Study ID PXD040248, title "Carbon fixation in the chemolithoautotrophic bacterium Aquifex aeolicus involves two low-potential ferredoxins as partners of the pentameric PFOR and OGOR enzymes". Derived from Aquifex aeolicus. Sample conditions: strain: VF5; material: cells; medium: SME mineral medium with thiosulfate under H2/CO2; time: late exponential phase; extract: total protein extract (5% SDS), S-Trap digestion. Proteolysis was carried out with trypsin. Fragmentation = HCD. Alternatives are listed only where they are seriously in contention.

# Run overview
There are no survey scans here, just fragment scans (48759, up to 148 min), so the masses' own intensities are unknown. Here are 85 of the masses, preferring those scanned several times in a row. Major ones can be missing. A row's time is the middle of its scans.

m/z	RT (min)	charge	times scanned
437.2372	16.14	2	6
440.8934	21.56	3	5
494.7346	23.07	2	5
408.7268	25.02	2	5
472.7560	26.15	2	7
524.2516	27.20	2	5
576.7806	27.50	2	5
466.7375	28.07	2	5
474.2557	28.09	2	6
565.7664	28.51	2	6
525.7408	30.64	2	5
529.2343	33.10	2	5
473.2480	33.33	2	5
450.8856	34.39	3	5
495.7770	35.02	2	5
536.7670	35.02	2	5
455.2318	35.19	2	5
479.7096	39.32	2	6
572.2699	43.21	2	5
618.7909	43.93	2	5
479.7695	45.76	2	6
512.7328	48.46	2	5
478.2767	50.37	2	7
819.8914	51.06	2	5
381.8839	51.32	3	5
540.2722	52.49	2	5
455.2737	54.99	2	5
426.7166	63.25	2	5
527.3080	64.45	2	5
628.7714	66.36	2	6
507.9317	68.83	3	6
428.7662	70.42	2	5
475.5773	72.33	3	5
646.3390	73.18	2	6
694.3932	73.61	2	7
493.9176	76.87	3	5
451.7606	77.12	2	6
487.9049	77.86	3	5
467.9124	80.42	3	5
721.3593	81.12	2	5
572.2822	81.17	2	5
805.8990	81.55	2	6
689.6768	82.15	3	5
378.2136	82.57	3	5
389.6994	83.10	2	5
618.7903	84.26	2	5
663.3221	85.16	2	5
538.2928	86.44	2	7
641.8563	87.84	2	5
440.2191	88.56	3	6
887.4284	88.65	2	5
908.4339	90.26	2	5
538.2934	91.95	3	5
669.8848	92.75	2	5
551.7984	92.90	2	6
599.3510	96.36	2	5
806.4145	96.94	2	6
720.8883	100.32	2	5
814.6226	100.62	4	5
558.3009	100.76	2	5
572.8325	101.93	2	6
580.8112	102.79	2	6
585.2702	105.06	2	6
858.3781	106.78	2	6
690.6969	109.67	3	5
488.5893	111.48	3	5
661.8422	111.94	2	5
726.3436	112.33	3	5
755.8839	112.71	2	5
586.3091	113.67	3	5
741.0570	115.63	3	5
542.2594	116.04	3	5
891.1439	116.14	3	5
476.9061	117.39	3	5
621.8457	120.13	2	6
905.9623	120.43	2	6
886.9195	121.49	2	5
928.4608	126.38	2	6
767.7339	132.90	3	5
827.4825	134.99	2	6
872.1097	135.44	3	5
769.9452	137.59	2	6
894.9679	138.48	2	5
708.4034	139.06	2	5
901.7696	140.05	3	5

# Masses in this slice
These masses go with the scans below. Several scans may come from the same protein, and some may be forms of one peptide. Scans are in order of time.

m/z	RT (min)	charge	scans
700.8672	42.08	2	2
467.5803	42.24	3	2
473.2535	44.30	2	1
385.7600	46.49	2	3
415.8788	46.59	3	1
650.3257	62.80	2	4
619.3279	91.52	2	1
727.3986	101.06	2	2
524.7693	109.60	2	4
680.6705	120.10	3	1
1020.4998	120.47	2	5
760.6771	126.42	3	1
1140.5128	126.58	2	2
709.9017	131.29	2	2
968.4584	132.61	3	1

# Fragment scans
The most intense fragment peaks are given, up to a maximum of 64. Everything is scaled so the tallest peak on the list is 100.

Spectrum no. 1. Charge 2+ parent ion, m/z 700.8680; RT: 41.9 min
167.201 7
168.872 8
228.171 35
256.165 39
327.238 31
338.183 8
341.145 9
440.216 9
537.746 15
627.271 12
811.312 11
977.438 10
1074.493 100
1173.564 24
Putative peptide: VKVPADADEETVK - very likely, 90%
From: Leucine--tRNA ligase subunit beta (leuS', O67646)
Ions assigned:
- 228.171: b2
- 327.238: b3
- 537.746: y10(2+)
- 977.438: y9
- 1074.493: y10
- 1173.564: y11

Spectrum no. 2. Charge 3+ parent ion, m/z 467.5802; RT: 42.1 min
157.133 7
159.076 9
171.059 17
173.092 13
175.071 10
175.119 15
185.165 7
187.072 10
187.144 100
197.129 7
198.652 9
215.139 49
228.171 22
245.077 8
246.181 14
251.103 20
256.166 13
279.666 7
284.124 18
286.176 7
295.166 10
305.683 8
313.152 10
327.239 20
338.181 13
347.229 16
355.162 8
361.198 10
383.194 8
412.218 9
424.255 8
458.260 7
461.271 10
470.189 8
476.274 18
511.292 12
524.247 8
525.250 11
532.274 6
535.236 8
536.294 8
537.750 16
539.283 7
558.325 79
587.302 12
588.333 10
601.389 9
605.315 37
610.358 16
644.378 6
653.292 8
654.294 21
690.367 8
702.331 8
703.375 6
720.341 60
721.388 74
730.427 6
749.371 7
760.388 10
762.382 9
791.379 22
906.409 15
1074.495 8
Same neutral mass as scan 1, at another charge and at about the same time. Recurring here: that scan's b2, b3, y10 and y10(2+).
Putative peptide: VKVPADADEETVK - near certain, 99%
From: Leucine--tRNA ligase subunit beta (leuS', O67646)
Ions assigned:
- 228.171: b2
- 246.181: y2
- 284.124: internal PAD
- 305.683: b6(2+)
- 327.239: b3
- 347.229: y3
- 355.162: internal PADA
- 383.194: internal VPAD
- 458.260: y4-18
- 470.189: internal PADAD
- 476.274: y4
- 537.750: y10(2+)
- 587.302: y5-18
- 605.315: y5
- 610.358: b6
- 702.331: y6-18
- 720.341: y6
- 791.379: y7
- 906.409: y8
- 1074.495: y10

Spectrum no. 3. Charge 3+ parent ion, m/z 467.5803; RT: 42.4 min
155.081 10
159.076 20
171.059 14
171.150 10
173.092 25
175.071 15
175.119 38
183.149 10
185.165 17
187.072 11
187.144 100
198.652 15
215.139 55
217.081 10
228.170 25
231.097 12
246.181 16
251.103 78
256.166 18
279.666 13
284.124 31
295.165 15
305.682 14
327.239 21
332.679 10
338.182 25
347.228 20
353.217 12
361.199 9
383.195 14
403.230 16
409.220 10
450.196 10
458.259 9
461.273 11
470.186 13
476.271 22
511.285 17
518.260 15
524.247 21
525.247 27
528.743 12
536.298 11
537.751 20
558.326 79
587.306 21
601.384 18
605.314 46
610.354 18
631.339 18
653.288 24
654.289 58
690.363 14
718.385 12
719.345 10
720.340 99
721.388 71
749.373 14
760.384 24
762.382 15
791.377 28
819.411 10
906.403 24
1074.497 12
Same precursor as scan 2 and at about the same time. Recurring here: that scan's y3, y4, y5, y6, y7, y8, y10 and y10(2+).
Putative peptide: VKVPADADEETVK - near certain, 99%
From: Leucine--tRNA ligase subunit beta (leuS', O67646)
Ions assigned:
- 228.170: b2
- 246.181: y2
- 284.124: internal PAD
- 305.682: b6(2+)
- 327.239: b3
- 347.228: y3
- 383.195: internal VPAD
- 458.259: y4-18
- 470.186: internal PADAD
- 476.271: y4
- 528.743: y10-18(2+)
- 537.751: y10(2+)
- 587.306: y5-18
- 605.314: y5
- 610.354: b6
- 720.340: y6
- 791.377: y7
- 906.403: y8
- 1074.497: y10

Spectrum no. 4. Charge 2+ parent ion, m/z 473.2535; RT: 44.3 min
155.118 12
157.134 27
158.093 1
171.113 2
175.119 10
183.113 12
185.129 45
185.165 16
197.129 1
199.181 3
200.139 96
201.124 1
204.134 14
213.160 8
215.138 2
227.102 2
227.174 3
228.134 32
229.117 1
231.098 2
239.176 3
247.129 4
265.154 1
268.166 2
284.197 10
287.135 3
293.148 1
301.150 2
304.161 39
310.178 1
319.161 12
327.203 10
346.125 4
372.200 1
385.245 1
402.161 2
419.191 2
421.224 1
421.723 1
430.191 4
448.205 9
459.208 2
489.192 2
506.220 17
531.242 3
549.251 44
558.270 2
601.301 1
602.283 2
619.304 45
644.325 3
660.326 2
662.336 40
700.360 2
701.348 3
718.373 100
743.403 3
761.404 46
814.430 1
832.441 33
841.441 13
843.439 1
Putative peptide: NIVLSDER - near certain, 99%
From: Leucine--tRNA ligase subunit beta (leuS', O67646)
Ions assigned:
- 158.093: y1-17
- 175.119: y1
- 183.113: internal LS-18
- 185.165: internal IV-28
- 200.139: a2
- 201.124: internal LS
- 213.160: internal IV
- 228.134: b2
- 287.135: y2-17
- 301.150: y5-18(2+)
- 304.161: y2
- 310.178: b3-17
- 327.203: b3
- 402.161: y3-17
- 419.191: y3
- 489.192: y4-17
- 506.220: y4
- 602.283: y5-17
- 619.304: y5
- 700.360: y6-18
- 701.348: y6-17
- 718.373: y6
- 814.430: y7-17
Probably mixed in: IAVITEDGK, charge 2, m/z 473.27; its peaks: b2 185.129, y2 204.134, b3 284.197, y3 319.161, y4 448.205, y5 549.251, y6 662.336, y7 761.404, y8 832.441

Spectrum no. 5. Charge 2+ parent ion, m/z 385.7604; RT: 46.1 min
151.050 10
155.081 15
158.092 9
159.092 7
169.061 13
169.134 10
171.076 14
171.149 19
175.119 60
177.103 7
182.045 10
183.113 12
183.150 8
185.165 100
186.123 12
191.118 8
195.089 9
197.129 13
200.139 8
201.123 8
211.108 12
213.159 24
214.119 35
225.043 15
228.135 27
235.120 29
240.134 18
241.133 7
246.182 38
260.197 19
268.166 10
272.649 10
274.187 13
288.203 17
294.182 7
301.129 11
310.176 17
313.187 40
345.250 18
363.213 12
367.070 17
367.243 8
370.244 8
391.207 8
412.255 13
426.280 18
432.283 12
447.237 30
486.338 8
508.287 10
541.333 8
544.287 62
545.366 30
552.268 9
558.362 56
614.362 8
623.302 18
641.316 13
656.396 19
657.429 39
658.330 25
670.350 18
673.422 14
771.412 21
Putative peptide: LVNVVVK - near certain, 98%
From: Leucine--tRNA ligase subunit beta (leuS', O67646)
Ions assigned:
- 185.165: a2
- 213.159: b2
- 246.182: y2
- 310.176: b3-17
- 313.187: internal VNV
- 345.250: y3
- 412.255: internal VNVV
- 541.333: y5-17
- 558.362: y5
- 657.429: y6
Probably mixed in: EGVVLNPHYK, charge 3, m/z 385.88; its peaks: y3 447.237, y4 544.287, y5 658.330, y6 771.412

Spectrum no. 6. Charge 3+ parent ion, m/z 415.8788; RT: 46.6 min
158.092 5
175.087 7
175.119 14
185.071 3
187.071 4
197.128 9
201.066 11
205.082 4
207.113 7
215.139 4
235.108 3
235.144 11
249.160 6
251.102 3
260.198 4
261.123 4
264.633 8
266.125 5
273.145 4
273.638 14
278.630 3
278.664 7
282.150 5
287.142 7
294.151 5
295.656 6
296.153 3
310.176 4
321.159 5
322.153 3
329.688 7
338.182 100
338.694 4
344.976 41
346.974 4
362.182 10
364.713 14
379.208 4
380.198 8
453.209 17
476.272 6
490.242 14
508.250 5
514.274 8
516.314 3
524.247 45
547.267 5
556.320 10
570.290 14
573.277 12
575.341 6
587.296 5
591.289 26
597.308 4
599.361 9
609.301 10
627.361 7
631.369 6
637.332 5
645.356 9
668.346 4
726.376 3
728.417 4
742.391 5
Putative peptide: EIHQTIADYR - near certain, 99%
From: Leucine--tRNA ligase subunit beta (leuS', O67646)
Ions assigned:
- 158.092: y1-17
- 175.119: y1
- 187.071: internal AD
- 215.139: a2
- 266.125: internal HQ
- 321.159: y2-17
- 338.182: y2
- 362.182: b3-18
- 379.208: internal IHQ
- 453.209: y3
- 490.242: b4-18
- 508.250: b4
- 524.247: y4
- 591.289: b5-18
- 609.301: b5
- 637.332: y5

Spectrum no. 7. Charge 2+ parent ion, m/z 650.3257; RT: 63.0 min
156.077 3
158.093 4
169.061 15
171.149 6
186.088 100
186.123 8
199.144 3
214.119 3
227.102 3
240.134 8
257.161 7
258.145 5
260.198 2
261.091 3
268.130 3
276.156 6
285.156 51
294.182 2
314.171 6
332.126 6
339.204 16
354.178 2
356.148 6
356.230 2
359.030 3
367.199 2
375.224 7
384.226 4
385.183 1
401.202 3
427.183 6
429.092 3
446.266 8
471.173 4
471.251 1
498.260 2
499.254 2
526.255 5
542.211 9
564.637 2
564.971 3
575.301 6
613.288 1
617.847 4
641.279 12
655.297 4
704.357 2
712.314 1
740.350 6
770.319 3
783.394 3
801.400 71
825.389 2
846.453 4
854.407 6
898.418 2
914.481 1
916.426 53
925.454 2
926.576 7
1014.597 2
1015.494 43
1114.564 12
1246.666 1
Putative peptide: ANVVDPEEAVEK - near certain, 99%
From: Leucine--tRNA ligase subunit beta (leuS', O67646)
Ions assigned:
- 158.093: a2
- 169.061: b2-17
- 171.149: internal VV-28
- 186.088: b2
- 186.123: internal NV-28
- 199.144: internal VV
- 214.119: internal NV
- 227.102: internal PE
- 257.161: a3
- 258.145: y2-18
- 268.130: b3-17
- 276.156: y2
- 285.156: b3
- 314.171: internal VVD
- 356.148: internal PEE
- 356.230: a4
- 367.199: b4-17
- 375.224: y3
- 384.226: b4
- 401.202: y7(2+)
- 427.183: internal PEEA
- 446.266: y4
- 471.173: internal DPEE
- 499.254: b5
- 526.255: internal PEEAV
- 575.301: y5
- 655.297: internal PEEAVE
- 783.394: y7-18
- 801.400: y7
- 898.418: y8-18
- 916.426: y8
- 1015.494: y9
- 1114.564: y10

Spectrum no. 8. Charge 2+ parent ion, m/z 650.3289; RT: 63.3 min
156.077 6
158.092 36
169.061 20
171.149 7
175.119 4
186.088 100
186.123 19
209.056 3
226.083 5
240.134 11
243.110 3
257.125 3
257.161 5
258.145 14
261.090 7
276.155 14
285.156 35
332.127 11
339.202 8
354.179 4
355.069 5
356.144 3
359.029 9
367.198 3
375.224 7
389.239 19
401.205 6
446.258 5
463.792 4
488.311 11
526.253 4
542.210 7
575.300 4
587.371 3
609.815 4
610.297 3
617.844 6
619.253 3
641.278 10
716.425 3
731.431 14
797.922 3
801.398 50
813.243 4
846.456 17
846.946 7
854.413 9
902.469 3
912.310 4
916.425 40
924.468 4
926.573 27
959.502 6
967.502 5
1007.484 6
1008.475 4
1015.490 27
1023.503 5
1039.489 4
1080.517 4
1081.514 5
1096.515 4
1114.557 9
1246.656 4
The same precursor as scan 7 and at about the same time. Shared peaks include scan 7's y3, y4, y5, y7, y7(2+), y8, y9 and y10.
Putative peptide: ANVVDPEEAVEK - very likely, 90%
From: Leucine--tRNA ligase subunit beta (leuS', O67646)
Ions assigned:
- 158.092: a2
- 169.061: b2-17
- 186.088: b2
- 257.161: a3
- 258.145: y2-18
- 276.155: y2
- 285.156: b3
- 356.144: internal PEE
- 367.198: b4-17
- 375.224: y3
- 401.205: y7(2+)
- 446.258: y4
- 526.253: internal PEEAV
- 575.300: y5
- 801.398: y7
- 916.425: y8
- 1007.484: b10-17
- 1015.490: y9
- 1114.557: y10

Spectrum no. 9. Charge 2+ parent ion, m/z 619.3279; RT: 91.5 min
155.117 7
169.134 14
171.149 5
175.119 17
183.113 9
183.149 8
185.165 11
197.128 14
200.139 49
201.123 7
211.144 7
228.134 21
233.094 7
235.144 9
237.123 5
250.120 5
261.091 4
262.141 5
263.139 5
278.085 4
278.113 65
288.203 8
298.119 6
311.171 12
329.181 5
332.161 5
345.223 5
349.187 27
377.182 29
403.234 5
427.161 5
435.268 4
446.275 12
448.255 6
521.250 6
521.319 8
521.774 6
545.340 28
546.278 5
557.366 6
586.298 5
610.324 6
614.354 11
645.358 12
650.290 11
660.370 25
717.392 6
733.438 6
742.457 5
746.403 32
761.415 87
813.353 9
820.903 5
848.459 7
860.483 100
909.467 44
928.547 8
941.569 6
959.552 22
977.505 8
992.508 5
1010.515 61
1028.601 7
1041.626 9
Putative peptide: NLTYTVEELR - near certain, 99%
From: Leucine--tRNA ligase subunit beta (leuS', O67646)
Ions assigned:
- 175.119: y1
- 200.139: a2
- 228.134: b2
- 288.203: y2
- 311.171: b3-18
- 329.181: b3
- 610.324: precursor-18(2+)
- 645.358: y5
- 746.403: y6
- 909.467: y7
- 992.508: y8-18
- 1010.515: y8
Probably mixed in: GGYVVTDVTLGR, charge 2, m/z 618.83; its peaks: b3 278.113, y3 345.223, b4 377.182, y4 446.275, y5 545.340, y6 660.370, y7 761.415, y8 860.483, y9 959.552

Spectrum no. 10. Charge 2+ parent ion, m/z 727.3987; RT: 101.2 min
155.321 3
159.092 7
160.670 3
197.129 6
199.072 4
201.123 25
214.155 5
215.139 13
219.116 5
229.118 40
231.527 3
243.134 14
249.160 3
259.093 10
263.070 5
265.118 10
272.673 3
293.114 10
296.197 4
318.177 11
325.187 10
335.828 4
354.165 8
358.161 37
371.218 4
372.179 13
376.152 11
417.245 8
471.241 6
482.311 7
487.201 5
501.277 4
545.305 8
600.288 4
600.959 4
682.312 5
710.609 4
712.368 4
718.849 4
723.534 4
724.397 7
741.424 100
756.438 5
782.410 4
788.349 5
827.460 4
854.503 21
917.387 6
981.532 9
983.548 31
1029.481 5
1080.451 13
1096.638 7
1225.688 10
Putative peptide: VEEIEIPVQVNGK - near certain, 99%
From: Leucine--tRNA ligase subunit beta (leuS', O67646)
Ions assigned:
- 197.129: internal PV
- 201.123: a2
- 215.139: internal EI-28
- 229.118: b2
- 243.134: internal EI
- 259.093: internal EE
- 318.177: y3
- 325.187: internal PVQ
- 354.165: internal EEI-18
- 358.161: b3
- 371.218: y7(2+)
- 372.179: internal EEI
- 417.245: y4
- 471.241: b4
- 545.305: y5
- 600.288: b5
- 724.397: y7-17
- 741.424: y7
- 854.503: y8
- 983.548: y9
- 1096.638: y10
- 1225.688: y11

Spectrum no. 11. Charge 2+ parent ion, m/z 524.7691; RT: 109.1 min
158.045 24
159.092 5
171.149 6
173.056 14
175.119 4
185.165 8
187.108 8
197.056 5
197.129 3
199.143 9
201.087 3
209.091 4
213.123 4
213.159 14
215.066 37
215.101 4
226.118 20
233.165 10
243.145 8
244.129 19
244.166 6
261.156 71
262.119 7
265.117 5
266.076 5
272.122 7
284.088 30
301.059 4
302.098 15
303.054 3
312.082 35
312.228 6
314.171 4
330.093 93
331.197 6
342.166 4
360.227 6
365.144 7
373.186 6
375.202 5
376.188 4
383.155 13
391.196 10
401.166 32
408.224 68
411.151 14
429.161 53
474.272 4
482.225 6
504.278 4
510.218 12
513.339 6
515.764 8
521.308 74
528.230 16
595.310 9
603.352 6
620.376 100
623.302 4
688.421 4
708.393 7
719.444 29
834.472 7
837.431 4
Putative peptide: no peptide assigned

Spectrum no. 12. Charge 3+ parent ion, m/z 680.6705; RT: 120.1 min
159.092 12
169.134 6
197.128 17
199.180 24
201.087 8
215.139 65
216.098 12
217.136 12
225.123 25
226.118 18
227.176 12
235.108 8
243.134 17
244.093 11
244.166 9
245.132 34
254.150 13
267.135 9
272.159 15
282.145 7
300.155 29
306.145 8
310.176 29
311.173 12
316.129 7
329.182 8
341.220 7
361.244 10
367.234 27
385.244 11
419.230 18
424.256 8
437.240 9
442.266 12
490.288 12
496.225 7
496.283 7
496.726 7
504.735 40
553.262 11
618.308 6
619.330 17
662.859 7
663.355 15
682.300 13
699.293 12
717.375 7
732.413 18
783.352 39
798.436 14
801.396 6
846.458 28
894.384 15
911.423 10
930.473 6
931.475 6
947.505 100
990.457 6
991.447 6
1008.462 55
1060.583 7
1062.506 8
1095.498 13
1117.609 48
Putative peptide: LLNTLQDFSPQTEQDYK - near certain, 99%
From: Leucine--tRNA ligase subunit beta (leuS', O67646)
Ions assigned:
- 199.180: a2
- 227.176: b2
- 310.176: y2
- 311.173: internal LNT-18
- 329.182: internal LNT
- 341.220: b3
- 424.256: b4-18
- 442.266: b4
- 496.225: y8-17(2+)
- 496.726: y8-17(2+) isotope
- 504.735: y8(2+)
- 553.262: y4
- 682.300: y5
- 699.293: internal PQTEQD
- 783.352: y6
- 798.436: b7
- 894.384: y7-17
- 990.457: y8-18
- 991.447: y8-17
- 1008.462: y8
- 1095.498: y9

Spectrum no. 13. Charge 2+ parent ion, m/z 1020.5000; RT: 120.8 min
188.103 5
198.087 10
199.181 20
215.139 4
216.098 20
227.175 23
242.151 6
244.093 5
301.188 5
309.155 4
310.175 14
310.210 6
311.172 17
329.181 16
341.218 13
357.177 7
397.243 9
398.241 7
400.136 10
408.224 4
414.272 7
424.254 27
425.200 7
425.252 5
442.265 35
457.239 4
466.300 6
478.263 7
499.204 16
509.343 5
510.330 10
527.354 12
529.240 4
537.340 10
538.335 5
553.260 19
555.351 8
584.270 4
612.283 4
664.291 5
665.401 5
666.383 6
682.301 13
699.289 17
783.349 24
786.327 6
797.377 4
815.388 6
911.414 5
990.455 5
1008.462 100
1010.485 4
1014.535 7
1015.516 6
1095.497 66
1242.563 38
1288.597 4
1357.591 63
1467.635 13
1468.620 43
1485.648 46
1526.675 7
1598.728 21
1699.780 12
Same neutral mass as scan 12, in a different charge state. Recurring here: that scan's b3, b4, y2, y4, y5, y6, y8 and y9.
Putative peptide: LLNTLQDFSPQTEQDYK - near certain, 99%
From: Leucine--tRNA ligase subunit beta (leuS', O67646)
Ions assigned:
- 188.103: internal NT-28
- 198.087: internal NT-18
- 199.181: a2
- 215.139: internal TL
- 216.098: internal NT
- 227.175: b2
- 242.151: internal LQ
- 244.093: internal QD
- 310.175: y2
- 311.172: internal LNT-18
- 329.181: internal LNT
- 341.218: b3
- 357.177: internal LQD
- 414.272: a4
- 424.254: b4-18
- 425.200: y3
- 442.265: b4
- 457.239: internal NTLQ
- 527.354: a5
- 537.340: b5-18
- 553.260: y4
- 555.351: b5
- 584.270: internal PQTEQ
- 664.291: y5-18
- 665.401: b6-18
- 666.383: b6-17
- 682.301: y5
- 699.289: internal PQTEQD
- 783.349: y6
- 911.414: y7
- 990.455: y8-18
- 1008.462: y8
- 1014.535: b9-18
- 1015.516: b9-17
- 1095.497: y9
- 1242.563: y10
- 1357.591: y11
- 1467.635: y12-18
- 1468.620: y12-17
- 1485.648: y12
- 1598.728: y13
- 1699.780: y14

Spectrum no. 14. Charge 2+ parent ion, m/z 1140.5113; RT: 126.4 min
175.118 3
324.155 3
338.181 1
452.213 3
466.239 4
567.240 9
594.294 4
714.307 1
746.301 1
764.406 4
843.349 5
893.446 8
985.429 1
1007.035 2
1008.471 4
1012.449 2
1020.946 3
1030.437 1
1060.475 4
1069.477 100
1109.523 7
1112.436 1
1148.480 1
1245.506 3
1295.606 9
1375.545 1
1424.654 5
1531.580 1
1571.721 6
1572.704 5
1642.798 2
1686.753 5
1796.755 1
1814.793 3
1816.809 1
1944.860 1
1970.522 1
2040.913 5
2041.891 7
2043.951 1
Putative peptide: AAPPEQDFEWTDEGIQGAYR - near certain, 99%
From: Leucine--tRNA ligase subunit beta (leuS', O67646)
Ions assigned:
- 175.118: y1
- 324.155: internal PPE
- 338.181: y2
- 452.213: internal PPEQ
- 466.239: y4
- 567.240: internal PPEQD
- 594.294: b6
- 714.307: internal PPEQDF
- 746.301: internal PEQDFE
- 764.406: y7
- 893.446: y8
- 985.429: b9
- 1008.471: y9
- 1012.449: y17-17(2+)
- 1020.946: y17(2+)
- 1060.475: y18-18(2+)
- 1069.477: y18(2+)
- 1109.523: y10
- 1295.606: y11
- 1424.654: y12
- 1571.721: y13
- 1686.753: b15
- 1796.755: b16-18
- 1814.793: b16
- 2040.913: y17

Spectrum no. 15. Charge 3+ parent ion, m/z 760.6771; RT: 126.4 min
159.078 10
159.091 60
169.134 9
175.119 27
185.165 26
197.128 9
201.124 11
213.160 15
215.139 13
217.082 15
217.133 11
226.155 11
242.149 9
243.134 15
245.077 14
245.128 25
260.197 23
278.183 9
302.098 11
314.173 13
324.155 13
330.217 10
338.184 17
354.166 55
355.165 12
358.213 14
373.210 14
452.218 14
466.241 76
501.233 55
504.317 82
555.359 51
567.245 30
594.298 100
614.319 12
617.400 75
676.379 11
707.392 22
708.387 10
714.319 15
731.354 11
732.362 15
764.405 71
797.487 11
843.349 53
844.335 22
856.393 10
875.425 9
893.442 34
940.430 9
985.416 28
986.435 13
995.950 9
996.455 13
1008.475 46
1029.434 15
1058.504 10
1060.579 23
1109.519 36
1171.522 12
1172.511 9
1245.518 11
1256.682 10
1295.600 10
The same neutral mass as scan 14, in a different charge state and at about the same time. Recurring here: scan 14's y1, y2, y4, y7, y8, y9, y10 and y11.
Putative peptide: AAPPEQDFEWTDEGIQGAYR - near certain, 99%
From: Leucine--tRNA ligase subunit beta (leuS', O67646)
Ions assigned:
- 159.091: imm W
- 175.119: y1
- 302.098: internal DEG
- 324.155: internal PPE
- 338.184: y2
- 452.218: internal PPEQ
- 466.241: y4
- 567.245: internal PPEQD
- 594.298: b6
- 707.392: y6
- 764.405: y7
- 856.393: b8
- 875.425: y8-18
- 893.442: y8
- 985.416: b9
- 1008.475: y9
- 1109.519: y10
- 1171.522: b10
- 1295.600: y11

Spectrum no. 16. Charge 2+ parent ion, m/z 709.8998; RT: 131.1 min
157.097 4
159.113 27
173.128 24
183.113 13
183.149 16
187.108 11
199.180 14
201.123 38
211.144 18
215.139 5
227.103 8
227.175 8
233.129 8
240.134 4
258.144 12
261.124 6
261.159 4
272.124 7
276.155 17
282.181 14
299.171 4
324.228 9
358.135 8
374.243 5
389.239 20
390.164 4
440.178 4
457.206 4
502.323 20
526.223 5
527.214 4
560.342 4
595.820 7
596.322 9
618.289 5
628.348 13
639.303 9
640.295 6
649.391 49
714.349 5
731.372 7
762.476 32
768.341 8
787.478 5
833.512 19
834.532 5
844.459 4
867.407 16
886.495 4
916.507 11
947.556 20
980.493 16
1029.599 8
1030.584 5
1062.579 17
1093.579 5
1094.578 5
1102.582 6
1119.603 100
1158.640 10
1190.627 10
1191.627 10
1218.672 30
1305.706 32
Putative peptide: ISVGDNAIFLLEK - near certain, 99%
From: Leucine--tRNA ligase subunit beta (leuS', O67646)
Ions assigned:
- 157.097: internal VG
- 159.113: internal SV-28
- 173.128: a2
- 183.113: b2-18
- 187.108: internal SV
- 199.180: internal LL-28
- 201.123: b2
- 227.175: internal LL
- 258.144: y2-18
- 261.159: internal IF
- 272.124: internal VGD
- 276.155: y2
- 282.181: b3-18
- 299.171: internal NAI
- 358.135: internal GDNA
- 374.243: internal IFL
- 389.239: y3
- 502.323: y4
- 639.303: b7-18
- 640.295: b7-17
- 649.391: y5
- 762.476: y6
- 833.512: y7
- 947.556: y8
- 1062.579: y9
- 1102.582: y10-17
- 1119.603: y10
- 1218.672: y11
- 1305.706: y12

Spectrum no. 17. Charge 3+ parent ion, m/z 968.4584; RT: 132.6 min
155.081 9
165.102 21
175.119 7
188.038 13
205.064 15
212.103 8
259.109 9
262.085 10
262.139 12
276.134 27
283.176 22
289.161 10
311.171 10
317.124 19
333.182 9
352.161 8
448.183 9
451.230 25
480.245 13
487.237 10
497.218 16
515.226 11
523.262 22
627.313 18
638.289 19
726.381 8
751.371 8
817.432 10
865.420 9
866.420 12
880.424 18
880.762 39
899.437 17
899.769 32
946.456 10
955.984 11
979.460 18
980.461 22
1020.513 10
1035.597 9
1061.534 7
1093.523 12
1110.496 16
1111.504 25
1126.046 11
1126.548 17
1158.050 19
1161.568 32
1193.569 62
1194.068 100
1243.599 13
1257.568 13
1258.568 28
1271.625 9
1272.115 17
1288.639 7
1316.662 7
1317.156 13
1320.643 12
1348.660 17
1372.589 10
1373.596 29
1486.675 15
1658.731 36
Putative peptide: none found
Some peaks fit a peptide that may have been co-isolated: FQGDLDFMNNIDAYNR, charge 2, m/z 966.93; its peaks: y1 175.119, b2 276.134, y2 289.161, b4 448.183, y4 523.262, y5 638.289, y6 751.371, y7 865.420, y8 979.460, y9 1110.496, y10 1257.568, y11 1372.589

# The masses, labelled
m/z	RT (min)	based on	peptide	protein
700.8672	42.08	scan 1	VKVPADADEETVK	leuS'
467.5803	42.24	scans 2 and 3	VKVPADADEETVK	leuS'
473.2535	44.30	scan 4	NIVLSDER	leuS'
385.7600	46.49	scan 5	LVNVVVK	leuS'
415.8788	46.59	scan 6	EIHQTIADYR	leuS'
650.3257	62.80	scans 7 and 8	ANVVDPEEAVEK	leuS'
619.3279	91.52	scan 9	NLTYTVEELR	leuS'
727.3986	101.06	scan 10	VEEIEIPVQVNGK	leuS'
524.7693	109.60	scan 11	no label	-
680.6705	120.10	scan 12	LLNTLQDFSPQTEQDYK	leuS'
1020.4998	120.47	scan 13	LLNTLQDFSPQTEQDYK	leuS'
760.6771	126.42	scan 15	AAPPEQDFEWTDEGIQGAYR	leuS'
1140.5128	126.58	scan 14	AAPPEQDFEWTDEGIQGAYR	leuS'
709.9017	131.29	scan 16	ISVGDNAIFLLEK	leuS'
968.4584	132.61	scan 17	no label	-

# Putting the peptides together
- Scans 1, 2, 3, 4, 5, 6, 7, 8, 9, 10, 12, 13, 14, 15 and 16: 10 peptides of Leucine--tRNA ligase subunit beta (leuS', O67646). These scans cover residues 12-24, 51-62, 75-94, 112-121, 133-142, 161-177, 226-238, 243-263 and 283-289 of its 289 residues.